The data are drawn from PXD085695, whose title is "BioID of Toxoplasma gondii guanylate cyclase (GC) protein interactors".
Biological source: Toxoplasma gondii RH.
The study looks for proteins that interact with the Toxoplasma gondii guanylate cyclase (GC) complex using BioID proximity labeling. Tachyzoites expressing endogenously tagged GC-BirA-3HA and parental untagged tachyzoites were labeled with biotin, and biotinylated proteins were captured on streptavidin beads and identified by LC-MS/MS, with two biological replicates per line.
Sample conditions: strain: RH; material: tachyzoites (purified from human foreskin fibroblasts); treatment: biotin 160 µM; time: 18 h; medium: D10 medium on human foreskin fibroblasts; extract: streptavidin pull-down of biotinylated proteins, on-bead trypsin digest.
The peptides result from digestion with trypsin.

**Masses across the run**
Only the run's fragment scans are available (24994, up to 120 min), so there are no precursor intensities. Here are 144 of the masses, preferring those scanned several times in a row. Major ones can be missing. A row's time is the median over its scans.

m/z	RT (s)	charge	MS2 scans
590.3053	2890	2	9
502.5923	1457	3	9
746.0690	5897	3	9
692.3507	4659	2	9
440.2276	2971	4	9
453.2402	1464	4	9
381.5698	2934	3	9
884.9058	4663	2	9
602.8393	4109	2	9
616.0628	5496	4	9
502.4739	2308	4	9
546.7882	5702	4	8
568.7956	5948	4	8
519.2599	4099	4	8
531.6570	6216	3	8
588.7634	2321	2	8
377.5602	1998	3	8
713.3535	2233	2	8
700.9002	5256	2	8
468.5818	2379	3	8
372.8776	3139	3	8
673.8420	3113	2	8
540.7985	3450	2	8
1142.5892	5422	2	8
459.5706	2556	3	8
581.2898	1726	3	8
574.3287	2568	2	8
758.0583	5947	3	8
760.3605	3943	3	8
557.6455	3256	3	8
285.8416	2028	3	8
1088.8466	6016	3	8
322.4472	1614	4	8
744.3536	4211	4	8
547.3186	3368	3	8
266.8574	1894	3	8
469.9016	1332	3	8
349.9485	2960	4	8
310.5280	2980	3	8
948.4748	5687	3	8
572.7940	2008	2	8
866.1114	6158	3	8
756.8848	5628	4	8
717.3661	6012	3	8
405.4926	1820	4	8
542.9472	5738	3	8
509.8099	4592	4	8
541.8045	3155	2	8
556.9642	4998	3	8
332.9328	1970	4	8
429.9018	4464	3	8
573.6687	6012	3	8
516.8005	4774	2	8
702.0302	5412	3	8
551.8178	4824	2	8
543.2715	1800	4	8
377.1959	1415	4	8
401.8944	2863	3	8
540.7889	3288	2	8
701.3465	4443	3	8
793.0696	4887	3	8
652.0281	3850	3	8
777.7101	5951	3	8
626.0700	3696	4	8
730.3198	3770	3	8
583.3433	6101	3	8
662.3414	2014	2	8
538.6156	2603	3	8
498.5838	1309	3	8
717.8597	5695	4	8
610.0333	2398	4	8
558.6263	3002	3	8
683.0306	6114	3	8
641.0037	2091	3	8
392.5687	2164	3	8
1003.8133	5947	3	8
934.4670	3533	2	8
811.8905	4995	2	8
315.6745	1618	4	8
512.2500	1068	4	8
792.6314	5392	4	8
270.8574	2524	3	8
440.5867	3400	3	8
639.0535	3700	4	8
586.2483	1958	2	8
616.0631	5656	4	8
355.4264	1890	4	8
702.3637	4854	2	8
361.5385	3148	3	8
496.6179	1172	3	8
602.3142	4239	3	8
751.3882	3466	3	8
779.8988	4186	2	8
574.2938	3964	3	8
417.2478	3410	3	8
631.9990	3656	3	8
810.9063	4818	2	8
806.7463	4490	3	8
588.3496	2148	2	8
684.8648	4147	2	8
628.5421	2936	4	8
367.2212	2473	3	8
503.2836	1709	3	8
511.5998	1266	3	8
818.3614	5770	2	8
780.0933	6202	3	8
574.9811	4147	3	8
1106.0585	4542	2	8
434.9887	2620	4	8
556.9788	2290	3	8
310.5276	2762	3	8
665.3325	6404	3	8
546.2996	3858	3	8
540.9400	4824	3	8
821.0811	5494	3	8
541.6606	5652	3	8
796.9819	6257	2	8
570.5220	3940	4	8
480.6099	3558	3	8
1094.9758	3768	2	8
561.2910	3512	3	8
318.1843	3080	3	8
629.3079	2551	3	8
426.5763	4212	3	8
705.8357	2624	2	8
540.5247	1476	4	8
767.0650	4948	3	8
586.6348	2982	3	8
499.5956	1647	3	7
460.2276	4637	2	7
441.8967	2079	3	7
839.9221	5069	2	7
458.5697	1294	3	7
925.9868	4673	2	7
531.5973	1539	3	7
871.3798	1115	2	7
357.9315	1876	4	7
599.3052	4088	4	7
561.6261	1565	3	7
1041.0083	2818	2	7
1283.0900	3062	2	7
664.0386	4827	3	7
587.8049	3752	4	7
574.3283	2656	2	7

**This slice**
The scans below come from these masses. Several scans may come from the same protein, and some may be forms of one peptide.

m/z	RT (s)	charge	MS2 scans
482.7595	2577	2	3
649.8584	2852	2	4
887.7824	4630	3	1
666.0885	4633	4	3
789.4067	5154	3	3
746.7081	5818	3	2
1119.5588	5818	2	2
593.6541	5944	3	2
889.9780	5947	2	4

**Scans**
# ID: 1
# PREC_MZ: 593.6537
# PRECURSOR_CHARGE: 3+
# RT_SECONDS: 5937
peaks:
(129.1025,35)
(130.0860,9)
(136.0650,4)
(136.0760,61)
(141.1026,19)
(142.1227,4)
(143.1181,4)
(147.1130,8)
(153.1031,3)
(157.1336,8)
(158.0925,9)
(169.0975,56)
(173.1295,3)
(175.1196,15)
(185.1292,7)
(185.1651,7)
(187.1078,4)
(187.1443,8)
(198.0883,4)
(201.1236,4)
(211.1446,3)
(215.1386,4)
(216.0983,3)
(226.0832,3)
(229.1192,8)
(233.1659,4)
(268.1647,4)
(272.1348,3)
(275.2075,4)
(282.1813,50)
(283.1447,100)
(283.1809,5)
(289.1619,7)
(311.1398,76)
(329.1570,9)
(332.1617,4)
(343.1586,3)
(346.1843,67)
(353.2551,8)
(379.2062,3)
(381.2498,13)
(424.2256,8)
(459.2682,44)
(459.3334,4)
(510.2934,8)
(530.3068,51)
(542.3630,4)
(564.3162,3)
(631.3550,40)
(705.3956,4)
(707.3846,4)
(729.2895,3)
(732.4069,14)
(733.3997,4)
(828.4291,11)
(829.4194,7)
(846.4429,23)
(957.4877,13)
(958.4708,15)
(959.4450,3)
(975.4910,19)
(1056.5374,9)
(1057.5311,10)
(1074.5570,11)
Possible peptides:
  YFLPAIVENTTALGGGR | 99%
Protein: Acetyl-coA carboxylase (BN1205_071180, V4YZX5)
Labelled peaks: 175.1196 -> y_1 | 289.1619 -> y_3 | 346.1843 -> y_4 | 459.2682 -> y_5 | 530.3068 -> y_6 | 631.3550 -> y_7 | 732.4069 -> y_8 | 846.4429 -> y_9 | 975.4910 -> y_10 | 1074.5570 -> y_11 | 311.1398 -> b_2 | 424.2256 -> b_3 | 705.3956 -> b_6 | 158.0925 -> y_1-NH3 | 272.1348 -> y_3-NH3 | 329.1570 -> y_4-NH3 | 828.4291 -> y_9-H2O | 829.4194 -> y_9-NH3 | 958.4708 -> y_10-NH3 | 1056.5374 -> y_11-H2O | 1057.5311 -> y_11-NH3 | 283.1447 -> a_2 | 141.1026 -> internal PA-CO | 157.1336 -> internal AI-CO | 169.0975 -> internal PA | 185.1292 -> internal AI | 198.0883 -> internal NT-H2O | 201.1236 -> internal VE-CO | 211.1446 -> internal LP | 216.0983 -> internal NT | 229.1192 -> internal VE | 282.1813 -> internal LPA | 381.2498 -> internal PAIV | 510.2934 -> internal PAIVE | 136.0760 -> immonium Y

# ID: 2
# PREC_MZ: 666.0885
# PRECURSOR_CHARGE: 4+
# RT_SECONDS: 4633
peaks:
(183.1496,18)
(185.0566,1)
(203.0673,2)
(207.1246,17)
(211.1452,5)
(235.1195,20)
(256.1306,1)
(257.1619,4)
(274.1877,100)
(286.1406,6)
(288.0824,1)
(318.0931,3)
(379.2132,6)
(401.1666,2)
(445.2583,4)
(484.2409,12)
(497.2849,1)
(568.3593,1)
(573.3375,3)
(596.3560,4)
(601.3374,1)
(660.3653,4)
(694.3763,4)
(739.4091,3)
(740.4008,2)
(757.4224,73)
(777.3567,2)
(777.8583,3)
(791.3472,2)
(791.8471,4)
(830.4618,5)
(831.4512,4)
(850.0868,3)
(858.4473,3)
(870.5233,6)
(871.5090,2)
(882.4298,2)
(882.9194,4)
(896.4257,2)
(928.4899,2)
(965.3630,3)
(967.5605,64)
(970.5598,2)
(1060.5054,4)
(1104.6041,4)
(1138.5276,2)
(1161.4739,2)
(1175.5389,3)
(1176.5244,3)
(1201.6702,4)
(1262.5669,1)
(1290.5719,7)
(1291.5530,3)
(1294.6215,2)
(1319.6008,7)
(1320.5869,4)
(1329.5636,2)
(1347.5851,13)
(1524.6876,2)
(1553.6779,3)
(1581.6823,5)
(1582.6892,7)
Possible peptides:
  LGDDSDFDGRPVSVPHPLPSALDVR | 99%
Protein: Acetyl-coA carboxylase (BN1205_071180, V4YZX5)
Labelled peaks: 274.1877 -> y_2 | 573.3375 -> y_5 | 660.3653 -> y_6 | 757.4224 -> y_7 | 379.2132 -> y_7++ | 967.5605 -> y_9 | 1104.6041 -> y_10 | 1201.6702 -> y_11 | 601.3374 -> y_11++ | 850.0868 -> y_24+++ | 286.1406 -> b_3 | 401.1666 -> b_4 | 896.4257 -> b_17++ | 257.1619 -> y_2-NH3 | 739.4091 -> y_7-H2O | 740.4008 -> y_7-NH3 | 183.1496 -> internal PL-CO | 185.0566 -> internal DS-H2O | 203.0673 -> internal DS | 207.1246 -> internal PH-CO | 211.1452 -> internal PL | 235.1195 -> internal PH | 256.1306 -> internal PSA | 288.0824 -> internal GDD | 318.0931 -> internal DDS | 445.2583 -> internal PHPL | 484.2409 -> internal PSALD

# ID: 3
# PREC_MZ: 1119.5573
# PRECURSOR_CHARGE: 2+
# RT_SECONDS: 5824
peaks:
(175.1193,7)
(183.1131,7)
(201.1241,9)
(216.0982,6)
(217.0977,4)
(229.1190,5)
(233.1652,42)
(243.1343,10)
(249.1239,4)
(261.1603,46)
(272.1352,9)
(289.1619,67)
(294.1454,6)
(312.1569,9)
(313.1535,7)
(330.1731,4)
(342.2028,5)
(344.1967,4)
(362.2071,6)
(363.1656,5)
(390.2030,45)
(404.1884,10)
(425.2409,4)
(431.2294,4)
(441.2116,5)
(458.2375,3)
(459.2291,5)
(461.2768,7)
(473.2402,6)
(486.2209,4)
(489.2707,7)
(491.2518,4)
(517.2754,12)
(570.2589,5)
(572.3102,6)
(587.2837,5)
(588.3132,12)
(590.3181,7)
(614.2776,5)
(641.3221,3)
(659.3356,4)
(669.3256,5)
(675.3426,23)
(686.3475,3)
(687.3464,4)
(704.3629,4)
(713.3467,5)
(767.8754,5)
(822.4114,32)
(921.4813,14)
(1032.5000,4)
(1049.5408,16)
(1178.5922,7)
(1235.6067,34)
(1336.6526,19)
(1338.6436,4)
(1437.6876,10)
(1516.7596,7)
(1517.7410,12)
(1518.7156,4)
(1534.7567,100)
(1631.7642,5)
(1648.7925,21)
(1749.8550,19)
Possible peptides:
  FLEVTNPTTGEQVFSALDNR | 99%
Protein: Acetyl-coA carboxylase (BN1205_071180, V4YZX5)
Labelled peaks: 175.1193 -> y_1 | 289.1619 -> y_2 | 404.1884 -> y_3 | 517.2754 -> y_4 | 588.3132 -> y_5 | 675.3426 -> y_6 | 822.4114 -> y_7 | 921.4813 -> y_8 | 1049.5408 -> y_9 | 1178.5922 -> y_10 | 1235.6067 -> y_11 | 1336.6526 -> y_12 | 1437.6876 -> y_13 | 1534.7567 -> y_14 | 767.8754 -> y_14++ | 1648.7925 -> y_15 | 1749.8550 -> y_16 | 261.1603 -> b_2 | 390.2030 -> b_3 | 489.2707 -> b_4 | 590.3181 -> b_5 | 704.3629 -> b_6 | 272.1352 -> y_2-NH3 | 1032.5000 -> y_9-NH3 | 1516.7596 -> y_14-H2O | 1517.7410 -> y_14-NH3 | 1631.7642 -> y_15-NH3 | 572.3102 -> b_5-H2O | 686.3475 -> b_6-H2O | 687.3464 -> b_6-NH3 | 233.1652 -> a_2 | 362.2071 -> a_3 | 461.2768 -> a_4 | 183.1131 -> internal VT-H2O | 201.1241 -> internal VT | 216.0982 -> internal TN | 229.1190 -> internal EV | 243.1343 -> internal LE | 313.1535 -> internal TNP | 342.2028 -> internal LEV | 486.2209 -> internal PTTGE | 614.2776 -> internal PTTGEQ

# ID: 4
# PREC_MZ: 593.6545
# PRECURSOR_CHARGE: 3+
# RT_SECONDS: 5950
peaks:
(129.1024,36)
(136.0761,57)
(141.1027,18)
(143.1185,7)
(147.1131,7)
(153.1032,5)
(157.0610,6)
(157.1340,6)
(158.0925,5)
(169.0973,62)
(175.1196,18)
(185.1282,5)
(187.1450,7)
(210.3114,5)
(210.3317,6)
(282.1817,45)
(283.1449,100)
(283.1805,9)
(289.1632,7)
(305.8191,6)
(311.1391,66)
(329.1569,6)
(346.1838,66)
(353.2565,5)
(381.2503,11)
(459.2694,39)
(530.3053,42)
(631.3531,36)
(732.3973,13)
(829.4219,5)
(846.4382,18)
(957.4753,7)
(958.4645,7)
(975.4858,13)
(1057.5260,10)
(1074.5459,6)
The same precursor as scan 1 and at about the same time. Shared peaks include that scan's y_4, y_5, y_6, y_7, y_8, y_9, y_10 and y_11.
Possible peptides:
  YFLPAIVENTTALGGGR | 99%
Protein: Acetyl-coA carboxylase (BN1205_071180, V4YZX5)
Labelled peaks: 175.1196 -> y_1 | 289.1632 -> y_3 | 346.1838 -> y_4 | 459.2694 -> y_5 | 530.3053 -> y_6 | 631.3531 -> y_7 | 732.3973 -> y_8 | 846.4382 -> y_9 | 975.4858 -> y_10 | 1074.5459 -> y_11 | 311.1391 -> b_2 | 158.0925 -> y_1-NH3 | 329.1569 -> y_4-NH3 | 829.4219 -> y_9-NH3 | 957.4753 -> y_10-H2O | 958.4645 -> y_10-NH3 | 1057.5260 -> y_11-NH3 | 283.1449 -> a_2 | 141.1027 -> internal PA-CO | 157.1340 -> internal AI-CO | 169.0973 -> internal PA | 185.1282 -> internal AI | 282.1817 -> internal LPA | 381.2503 -> internal PAIV | 136.0761 -> immonium Y

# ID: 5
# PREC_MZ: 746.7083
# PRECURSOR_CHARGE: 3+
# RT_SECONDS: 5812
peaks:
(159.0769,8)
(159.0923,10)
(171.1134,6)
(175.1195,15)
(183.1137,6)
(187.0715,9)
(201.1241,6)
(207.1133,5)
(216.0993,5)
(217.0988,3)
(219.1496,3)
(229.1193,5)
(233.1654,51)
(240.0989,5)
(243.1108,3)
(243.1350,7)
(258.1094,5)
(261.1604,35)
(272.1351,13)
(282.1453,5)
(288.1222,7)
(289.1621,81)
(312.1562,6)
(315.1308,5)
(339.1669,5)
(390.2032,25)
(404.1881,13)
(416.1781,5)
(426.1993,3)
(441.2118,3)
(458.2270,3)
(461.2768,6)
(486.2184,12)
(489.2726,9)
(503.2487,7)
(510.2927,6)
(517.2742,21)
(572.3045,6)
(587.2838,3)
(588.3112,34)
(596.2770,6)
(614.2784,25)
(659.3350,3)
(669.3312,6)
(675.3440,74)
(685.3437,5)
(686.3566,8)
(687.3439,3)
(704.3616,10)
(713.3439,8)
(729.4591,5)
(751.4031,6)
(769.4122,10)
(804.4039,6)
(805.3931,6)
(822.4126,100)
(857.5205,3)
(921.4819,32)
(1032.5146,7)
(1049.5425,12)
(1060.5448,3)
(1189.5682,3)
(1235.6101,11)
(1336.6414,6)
Same neutral mass as scan 3, in a different charge state and at about the same time. Recurring here: scan 3's y_4, y_5, y_6, y_7, y_8, y_9, y_11 and y_12.
Possible peptides:
  FLEVTNPTTGEQVFSALDNR | 99%
Protein: Acetyl-coA carboxylase (BN1205_071180, V4YZX5)
Labelled peaks: 175.1195 -> y_1 | 289.1621 -> y_2 | 404.1881 -> y_3 | 517.2742 -> y_4 | 588.3112 -> y_5 | 675.3440 -> y_6 | 822.4126 -> y_7 | 921.4819 -> y_8 | 1049.5425 -> y_9 | 1235.6101 -> y_11 | 1336.6414 -> y_12 | 261.1604 -> b_2 | 390.2032 -> b_3 | 489.2726 -> b_4 | 704.3616 -> b_6 | 1189.5682 -> b_11 | 272.1351 -> y_2-NH3 | 804.4039 -> y_7-H2O | 805.3931 -> y_7-NH3 | 1032.5146 -> y_9-NH3 | 572.3045 -> b_5-H2O | 686.3566 -> b_6-H2O | 233.1654 -> a_2 | 461.2768 -> a_4 | 159.0769 -> internal TG | 183.1137 -> internal VT-H2O | 187.0715 -> internal GE | 201.1241 -> internal VT | 216.0993 -> internal TN | 229.1193 -> internal EV | 240.0989 -> internal EQ-H2O | 243.1350 -> internal LE | 258.1094 -> internal EQ | 288.1222 -> internal TGE | 315.1308 -> internal GEQ | 416.1781 -> internal TGEQ | 486.2184 -> internal PTTGE | 614.2784 -> internal PTTGEQ

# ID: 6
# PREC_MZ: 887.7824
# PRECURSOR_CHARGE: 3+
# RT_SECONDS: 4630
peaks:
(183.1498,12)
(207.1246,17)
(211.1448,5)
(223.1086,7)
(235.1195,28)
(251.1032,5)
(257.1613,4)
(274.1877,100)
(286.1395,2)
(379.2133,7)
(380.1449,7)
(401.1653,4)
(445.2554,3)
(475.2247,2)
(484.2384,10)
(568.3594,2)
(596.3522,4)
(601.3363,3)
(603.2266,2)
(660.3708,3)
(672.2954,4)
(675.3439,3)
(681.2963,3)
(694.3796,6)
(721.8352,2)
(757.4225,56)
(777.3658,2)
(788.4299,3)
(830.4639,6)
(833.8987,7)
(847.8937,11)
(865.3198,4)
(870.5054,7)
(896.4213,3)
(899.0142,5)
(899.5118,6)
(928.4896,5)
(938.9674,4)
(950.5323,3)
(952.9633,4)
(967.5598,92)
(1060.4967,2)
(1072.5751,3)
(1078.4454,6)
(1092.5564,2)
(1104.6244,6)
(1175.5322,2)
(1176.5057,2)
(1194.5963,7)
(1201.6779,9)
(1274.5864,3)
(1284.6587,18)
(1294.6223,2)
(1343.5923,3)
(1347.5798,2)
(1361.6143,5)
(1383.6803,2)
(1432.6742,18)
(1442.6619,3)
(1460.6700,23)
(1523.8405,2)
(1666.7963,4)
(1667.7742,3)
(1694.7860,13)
Same neutral mass as scan 2, in a different charge state and at about the same time. The peaks in common include that scan's y_2, y_6, y_7, y_7++, y_9, y_10, y_11 and y_11++.
Possible peptides:
  LGDDSDFDGRPVSVPHPLPSALDVR | 99%
Protein: Acetyl-coA carboxylase (BN1205_071180, V4YZX5)
Labelled peaks: 274.1877 -> y_2 | 660.3708 -> y_6 | 757.4225 -> y_7 | 379.2133 -> y_7++ | 870.5054 -> y_8 | 967.5598 -> y_9 | 1104.6244 -> y_10 | 1201.6779 -> y_11 | 601.3363 -> y_11++ | 694.3796 -> y_13++ | 899.0142 -> y_17++ | 286.1395 -> b_3 | 401.1653 -> b_4 | 603.2266 -> b_6 | 865.3198 -> b_8 | 1078.4454 -> b_10 | 1274.5864 -> b_12 | 1361.6143 -> b_13 | 681.2963 -> b_13++ | 1460.6700 -> b_14 | 1694.7860 -> b_16 | 847.8937 -> b_16++ | 896.4213 -> b_17++ | 952.9633 -> b_18++ | 1194.5963 -> b_23++ | 257.1613 -> y_2-NH3 | 950.5323 -> y_9-NH3 | 1343.5923 -> b_13-H2O | 672.2954 -> b_13-H2O++ | 1442.6619 -> b_14-H2O | 721.8352 -> b_14-H2O++ | 1432.6742 -> a_14 | 1666.7963 -> a_16 | 183.1498 -> internal PL-CO | 207.1246 -> internal PH-CO | 211.1448 -> internal PL | 235.1195 -> internal PH | 445.2554 -> internal PHPL | 484.2384 -> internal PSALD | 899.5118 -> y_17++ M+1

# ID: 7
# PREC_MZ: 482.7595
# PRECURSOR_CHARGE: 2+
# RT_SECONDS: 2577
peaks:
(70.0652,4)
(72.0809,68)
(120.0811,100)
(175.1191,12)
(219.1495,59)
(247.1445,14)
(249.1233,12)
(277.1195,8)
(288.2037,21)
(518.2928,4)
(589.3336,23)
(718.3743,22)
Possible peptides:
  VFEATELR | 99%
Protein: Acetyl-coA carboxylase (BN1205_071180, V4YZX5)
Labelled peaks: 175.1191 -> y_1 | 288.2037 -> y_2 | 518.2928 -> y_4 | 589.3336 -> y_5 | 718.3743 -> y_6 | 247.1445 -> b_2 | 219.1495 -> a_2 | 249.1233 -> internal FE-CO | 277.1195 -> internal FE | 72.0809 -> immonium V | 120.0811 -> immonium F

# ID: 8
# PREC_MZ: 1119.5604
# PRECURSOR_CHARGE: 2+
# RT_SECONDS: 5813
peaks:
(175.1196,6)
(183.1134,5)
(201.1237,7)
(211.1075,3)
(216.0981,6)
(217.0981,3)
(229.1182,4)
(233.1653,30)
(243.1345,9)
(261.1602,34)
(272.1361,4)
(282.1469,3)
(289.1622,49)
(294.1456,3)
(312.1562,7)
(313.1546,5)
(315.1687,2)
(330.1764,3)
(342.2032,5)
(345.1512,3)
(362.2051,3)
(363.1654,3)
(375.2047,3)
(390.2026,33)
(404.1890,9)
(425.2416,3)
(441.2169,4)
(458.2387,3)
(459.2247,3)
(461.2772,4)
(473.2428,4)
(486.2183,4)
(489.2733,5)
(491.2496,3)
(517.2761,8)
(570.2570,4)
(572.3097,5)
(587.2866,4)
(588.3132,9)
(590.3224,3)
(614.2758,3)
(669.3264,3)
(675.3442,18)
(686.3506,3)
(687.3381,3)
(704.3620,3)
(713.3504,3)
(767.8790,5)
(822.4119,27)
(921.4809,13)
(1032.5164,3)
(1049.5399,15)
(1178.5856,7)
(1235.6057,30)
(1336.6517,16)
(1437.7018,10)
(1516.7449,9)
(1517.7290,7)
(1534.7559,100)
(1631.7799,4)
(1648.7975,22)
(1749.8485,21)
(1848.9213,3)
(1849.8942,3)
The same neutral mass as scan 5, in a different charge state and at about the same time. The peaks in common include scan 5's y_4, y_5, y_6, y_7, y_8, y_9, y_11 and y_12.
Possible peptides:
  FLEVTNPTTGEQVFSALDNR | 99%
Protein: Acetyl-coA carboxylase (BN1205_071180, V4YZX5)
Labelled peaks: 175.1196 -> y_1 | 289.1622 -> y_2 | 404.1890 -> y_3 | 517.2761 -> y_4 | 588.3132 -> y_5 | 675.3442 -> y_6 | 822.4119 -> y_7 | 921.4809 -> y_8 | 1049.5399 -> y_9 | 1178.5856 -> y_10 | 1235.6057 -> y_11 | 1336.6517 -> y_12 | 1437.7018 -> y_13 | 1534.7559 -> y_14 | 767.8790 -> y_14++ | 1648.7975 -> y_15 | 1749.8485 -> y_16 | 1848.9213 -> y_17 | 261.1602 -> b_2 | 390.2026 -> b_3 | 489.2733 -> b_4 | 590.3224 -> b_5 | 704.3620 -> b_6 | 272.1361 -> y_2-NH3 | 1032.5164 -> y_9-NH3 | 1516.7449 -> y_14-H2O | 1517.7290 -> y_14-NH3 | 1631.7799 -> y_15-NH3 | 572.3097 -> b_5-H2O | 686.3506 -> b_6-H2O | 687.3381 -> b_6-NH3 | 233.1653 -> a_2 | 362.2051 -> a_3 | 461.2772 -> a_4 | 183.1134 -> internal VT-H2O | 201.1237 -> internal VT | 211.1075 -> internal EV-H2O | 216.0981 -> internal TN | 229.1182 -> internal EV | 243.1345 -> internal LE | 315.1687 -> internal VTN | 342.2032 -> internal LEV | 375.2047 -> internal QVF | 486.2183 -> internal PTTGE | 614.2758 -> internal PTTGEQ

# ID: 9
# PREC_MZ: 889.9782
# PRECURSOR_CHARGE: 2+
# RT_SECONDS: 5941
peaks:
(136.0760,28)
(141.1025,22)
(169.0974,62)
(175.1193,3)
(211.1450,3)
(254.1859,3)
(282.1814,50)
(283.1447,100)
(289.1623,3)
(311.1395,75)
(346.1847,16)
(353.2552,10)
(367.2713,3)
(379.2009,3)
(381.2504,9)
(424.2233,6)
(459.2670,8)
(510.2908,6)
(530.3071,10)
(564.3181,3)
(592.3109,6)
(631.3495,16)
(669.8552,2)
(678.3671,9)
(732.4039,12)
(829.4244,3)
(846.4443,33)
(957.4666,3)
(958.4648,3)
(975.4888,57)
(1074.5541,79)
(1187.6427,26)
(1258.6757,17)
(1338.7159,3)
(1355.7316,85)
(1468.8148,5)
The same neutral mass as scan 4, in a different charge state and at about the same time. Shared peaks include that scan's y_4, y_5, y_6, y_7, y_8, y_9, y_10 and y_11.
Possible peptides:
  YFLPAIVENTTALGGGR | 99%
Protein: Acetyl-coA carboxylase (BN1205_071180, V4YZX5)
Labelled peaks: 175.1193 -> y_1 | 289.1623 -> y_3 | 346.1847 -> y_4 | 459.2670 -> y_5 | 530.3071 -> y_6 | 631.3495 -> y_7 | 732.4039 -> y_8 | 846.4443 -> y_9 | 975.4888 -> y_10 | 1074.5541 -> y_11 | 1187.6427 -> y_12 | 1258.6757 -> y_13 | 1355.7316 -> y_14 | 678.3671 -> y_14++ | 1468.8148 -> y_15 | 311.1395 -> b_2 | 424.2233 -> b_3 | 592.3109 -> b_5 | 829.4244 -> y_9-NH3 | 957.4666 -> y_10-H2O | 958.4648 -> y_10-NH3 | 1338.7159 -> y_14-NH3 | 669.8552 -> y_14-NH3++ | 283.1447 -> a_2 | 564.3181 -> a_5 | 141.1025 -> internal PA-CO | 169.0974 -> internal PA | 211.1450 -> internal LP | 282.1814 -> internal LPA | 381.2504 -> internal PAIV | 510.2908 -> internal PAIVE | 136.0760 -> immonium Y

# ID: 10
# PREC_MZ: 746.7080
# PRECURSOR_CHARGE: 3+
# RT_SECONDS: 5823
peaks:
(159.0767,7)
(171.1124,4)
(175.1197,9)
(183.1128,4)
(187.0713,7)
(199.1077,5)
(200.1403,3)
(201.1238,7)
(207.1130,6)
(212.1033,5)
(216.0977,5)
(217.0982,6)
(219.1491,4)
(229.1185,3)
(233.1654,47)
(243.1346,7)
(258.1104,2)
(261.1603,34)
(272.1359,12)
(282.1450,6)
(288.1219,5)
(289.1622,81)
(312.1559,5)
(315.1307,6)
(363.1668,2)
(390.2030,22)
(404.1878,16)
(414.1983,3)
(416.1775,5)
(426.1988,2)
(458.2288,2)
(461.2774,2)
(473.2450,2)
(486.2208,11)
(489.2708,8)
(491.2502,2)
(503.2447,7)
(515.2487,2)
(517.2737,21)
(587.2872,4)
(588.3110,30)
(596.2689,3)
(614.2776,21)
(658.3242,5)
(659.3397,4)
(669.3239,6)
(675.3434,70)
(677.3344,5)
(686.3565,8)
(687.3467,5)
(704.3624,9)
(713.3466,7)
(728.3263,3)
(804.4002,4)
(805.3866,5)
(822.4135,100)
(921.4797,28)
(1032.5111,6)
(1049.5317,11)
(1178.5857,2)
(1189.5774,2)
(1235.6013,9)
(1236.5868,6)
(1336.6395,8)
Same precursor as scan 5 and at about the same time. Recurring here: scan 5's y_4, y_5, y_6, y_7, y_8, y_9, y_11 and y_12.
Possible peptides:
  FLEVTNPTTGEQVFSALDNR | 99%
Protein: Acetyl-coA carboxylase (BN1205_071180, V4YZX5)
Labelled peaks: 175.1197 -> y_1 | 289.1622 -> y_2 | 404.1878 -> y_3 | 517.2737 -> y_4 | 588.3110 -> y_5 | 675.3434 -> y_6 | 822.4135 -> y_7 | 921.4797 -> y_8 | 1049.5317 -> y_9 | 1178.5857 -> y_10 | 1235.6013 -> y_11 | 1336.6395 -> y_12 | 261.1603 -> b_2 | 390.2030 -> b_3 | 489.2708 -> b_4 | 704.3624 -> b_6 | 1189.5774 -> b_11 | 272.1359 -> y_2-NH3 | 804.4002 -> y_7-H2O | 805.3866 -> y_7-NH3 | 1032.5111 -> y_9-NH3 | 686.3565 -> b_6-H2O | 233.1654 -> a_2 | 461.2774 -> a_4 | 159.0767 -> internal TG | 171.1124 -> internal PT-CO | 183.1128 -> internal VT-H2O | 187.0713 -> internal GE | 199.1077 -> internal PT | 201.1238 -> internal VT | 212.1033 -> internal NP | 216.0977 -> internal TN | 229.1185 -> internal EV | 243.1346 -> internal LE | 258.1104 -> internal EQ | 288.1219 -> internal TGE | 315.1307 -> internal GEQ | 414.1983 -> internal TNPT | 416.1775 -> internal TGEQ | 486.2208 -> internal PTTGE | 614.2776 -> internal PTTGEQ

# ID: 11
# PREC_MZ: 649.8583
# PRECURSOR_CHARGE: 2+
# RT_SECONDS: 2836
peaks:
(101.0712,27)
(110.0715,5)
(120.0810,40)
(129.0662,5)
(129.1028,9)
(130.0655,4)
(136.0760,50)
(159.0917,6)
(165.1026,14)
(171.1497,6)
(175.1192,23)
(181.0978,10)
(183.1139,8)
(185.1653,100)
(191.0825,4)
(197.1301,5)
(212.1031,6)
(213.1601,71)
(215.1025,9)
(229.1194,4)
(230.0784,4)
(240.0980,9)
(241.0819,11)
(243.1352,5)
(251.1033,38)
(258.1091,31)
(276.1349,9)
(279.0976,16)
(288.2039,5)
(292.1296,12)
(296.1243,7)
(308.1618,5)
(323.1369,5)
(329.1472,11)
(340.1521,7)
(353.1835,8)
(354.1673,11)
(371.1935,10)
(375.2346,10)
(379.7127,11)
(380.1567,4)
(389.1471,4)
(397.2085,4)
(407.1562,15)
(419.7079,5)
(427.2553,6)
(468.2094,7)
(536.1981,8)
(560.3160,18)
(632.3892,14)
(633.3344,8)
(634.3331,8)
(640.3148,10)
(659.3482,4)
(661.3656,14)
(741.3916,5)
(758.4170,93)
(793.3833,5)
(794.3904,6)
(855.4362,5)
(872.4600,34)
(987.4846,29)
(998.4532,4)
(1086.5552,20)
Possible peptides:
  LVVDNPTGQSLR | 99%
Protein: Acetyl-coA carboxylase (BN1205_071180, V4YZX5)
Labelled peaks: 175.1192 -> y_1 | 288.2039 -> y_2 | 375.2346 -> y_3 | 560.3160 -> y_5 | 661.3656 -> y_6 | 758.4170 -> y_7 | 379.7127 -> y_7++ | 872.4600 -> y_8 | 987.4846 -> y_9 | 1086.5552 -> y_10 | 213.1601 -> b_2 | 427.2553 -> b_4 | 741.3916 -> y_7-NH3 | 855.4362 -> y_8-NH3 | 185.1653 -> a_2 | 212.1031 -> internal NP | 215.1025 -> internal VD | 230.0784 -> internal DN | 329.1472 -> internal VDN | 101.0712 -> immonium Q

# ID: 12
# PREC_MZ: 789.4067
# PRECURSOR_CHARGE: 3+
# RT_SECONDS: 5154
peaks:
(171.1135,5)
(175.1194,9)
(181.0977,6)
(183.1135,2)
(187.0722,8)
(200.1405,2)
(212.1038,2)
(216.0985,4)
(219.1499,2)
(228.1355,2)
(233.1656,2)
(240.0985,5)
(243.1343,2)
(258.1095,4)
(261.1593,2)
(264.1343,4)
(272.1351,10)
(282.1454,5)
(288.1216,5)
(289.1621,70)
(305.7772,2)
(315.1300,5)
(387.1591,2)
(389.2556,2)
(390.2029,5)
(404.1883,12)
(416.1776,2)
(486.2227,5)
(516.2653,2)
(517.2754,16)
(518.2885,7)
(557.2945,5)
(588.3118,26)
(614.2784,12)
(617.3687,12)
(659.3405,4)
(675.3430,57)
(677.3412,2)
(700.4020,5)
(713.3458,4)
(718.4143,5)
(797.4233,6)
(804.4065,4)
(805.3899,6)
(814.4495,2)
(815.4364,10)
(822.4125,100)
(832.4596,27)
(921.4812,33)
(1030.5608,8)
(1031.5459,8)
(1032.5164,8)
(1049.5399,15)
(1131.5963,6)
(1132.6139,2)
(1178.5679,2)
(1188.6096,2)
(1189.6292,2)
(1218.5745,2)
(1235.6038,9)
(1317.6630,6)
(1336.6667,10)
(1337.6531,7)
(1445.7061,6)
Against scan 8, the neutral mass is about 128.09 Da heavier. Shared peaks include that scan's y_3, y_4, y_5, y_6, y_7, y_8, y_9 and y_11. Moved by the same mass: that scan's b_2 to 389.2556 (b_3 here), b_4 to 617.3687 (b_5 here), b_5 to 718.4143 (b_6 here), b_6 to 832.4596 (b_7 here).
Possible peptides:
  KFLEVTNPTTGEQVFSALDNR | 99%
Protein: Acetyl-coA carboxylase (BN1205_071180, V4YZX5)
Labelled peaks: 175.1194 -> y_1 | 289.1621 -> y_2 | 404.1883 -> y_3 | 517.2754 -> y_4 | 588.3118 -> y_5 | 675.3430 -> y_6 | 822.4125 -> y_7 | 921.4812 -> y_8 | 1049.5399 -> y_9 | 1235.6038 -> y_11 | 389.2556 -> b_3 | 617.3687 -> b_5 | 718.4143 -> b_6 | 832.4596 -> b_7 | 1030.5608 -> b_9 | 1131.5963 -> b_10 | 1317.6630 -> b_12 | 659.3405 -> b_12++ | 272.1351 -> y_2-NH3 | 387.1591 -> y_3-NH3 | 804.4065 -> y_7-H2O | 805.3899 -> y_7-NH3 | 1032.5164 -> y_9-NH3 | 516.2653 -> y_9-H2O++ | 1218.5745 -> y_11-NH3 | 700.4020 -> b_6-H2O | 814.4495 -> b_7-H2O | 815.4364 -> b_7-NH3 | 187.0722 -> internal GE | 200.1405 -> internal QV-CO | 212.1038 -> internal NP | 216.0985 -> internal TN | 228.1355 -> internal QV | 233.1656 -> internal FL-CO | 240.0985 -> internal EQ-H2O | 243.1343 -> internal LE | 258.1095 -> internal EQ | 261.1593 -> internal FL | 288.1216 -> internal TGE | 315.1300 -> internal GEQ | 390.2029 -> internal FLE | 416.1776 -> internal TGEQ | 486.2227 -> internal PTTGE | 614.2784 -> internal PTTGEQ

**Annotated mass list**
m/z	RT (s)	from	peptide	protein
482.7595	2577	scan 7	VFEATELR	Acetyl-coA carboxylase (V4YZX5)
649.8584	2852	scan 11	LVVDNPTGQSLR	Acetyl-coA carboxylase (V4YZX5)
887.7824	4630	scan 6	LGDDSDFDGRPVSVPHPLPSALDVR	Acetyl-coA carboxylase (V4YZX5)
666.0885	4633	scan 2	LGDDSDFDGRPVSVPHPLPSALDVR	Acetyl-coA carboxylase (V4YZX5)
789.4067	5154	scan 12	KFLEVTNPTTGEQVFSALDNR	Acetyl-coA carboxylase (V4YZX5)
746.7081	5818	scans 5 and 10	FLEVTNPTTGEQVFSALDNR	Acetyl-coA carboxylase (V4YZX5)
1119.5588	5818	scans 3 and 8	FLEVTNPTTGEQVFSALDNR	Acetyl-coA carboxylase (V4YZX5)
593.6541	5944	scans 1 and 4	YFLPAIVENTTALGGGR	Acetyl-coA carboxylase (V4YZX5)
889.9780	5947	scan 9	YFLPAIVENTTALGGGR	Acetyl-coA carboxylase (V4YZX5)

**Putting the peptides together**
- Scans 1, 2, 3, 4, 5, 6, 7, 8, 9, 10, 11 and 12: 6 peptides of Acetyl-coA carboxylase (BN1205_071180, V4YZX5). These scans cover residues 2487-2498, 2501-2521, 2563-2587, 2620-2636 and 2658-2665 of its 3400 residues.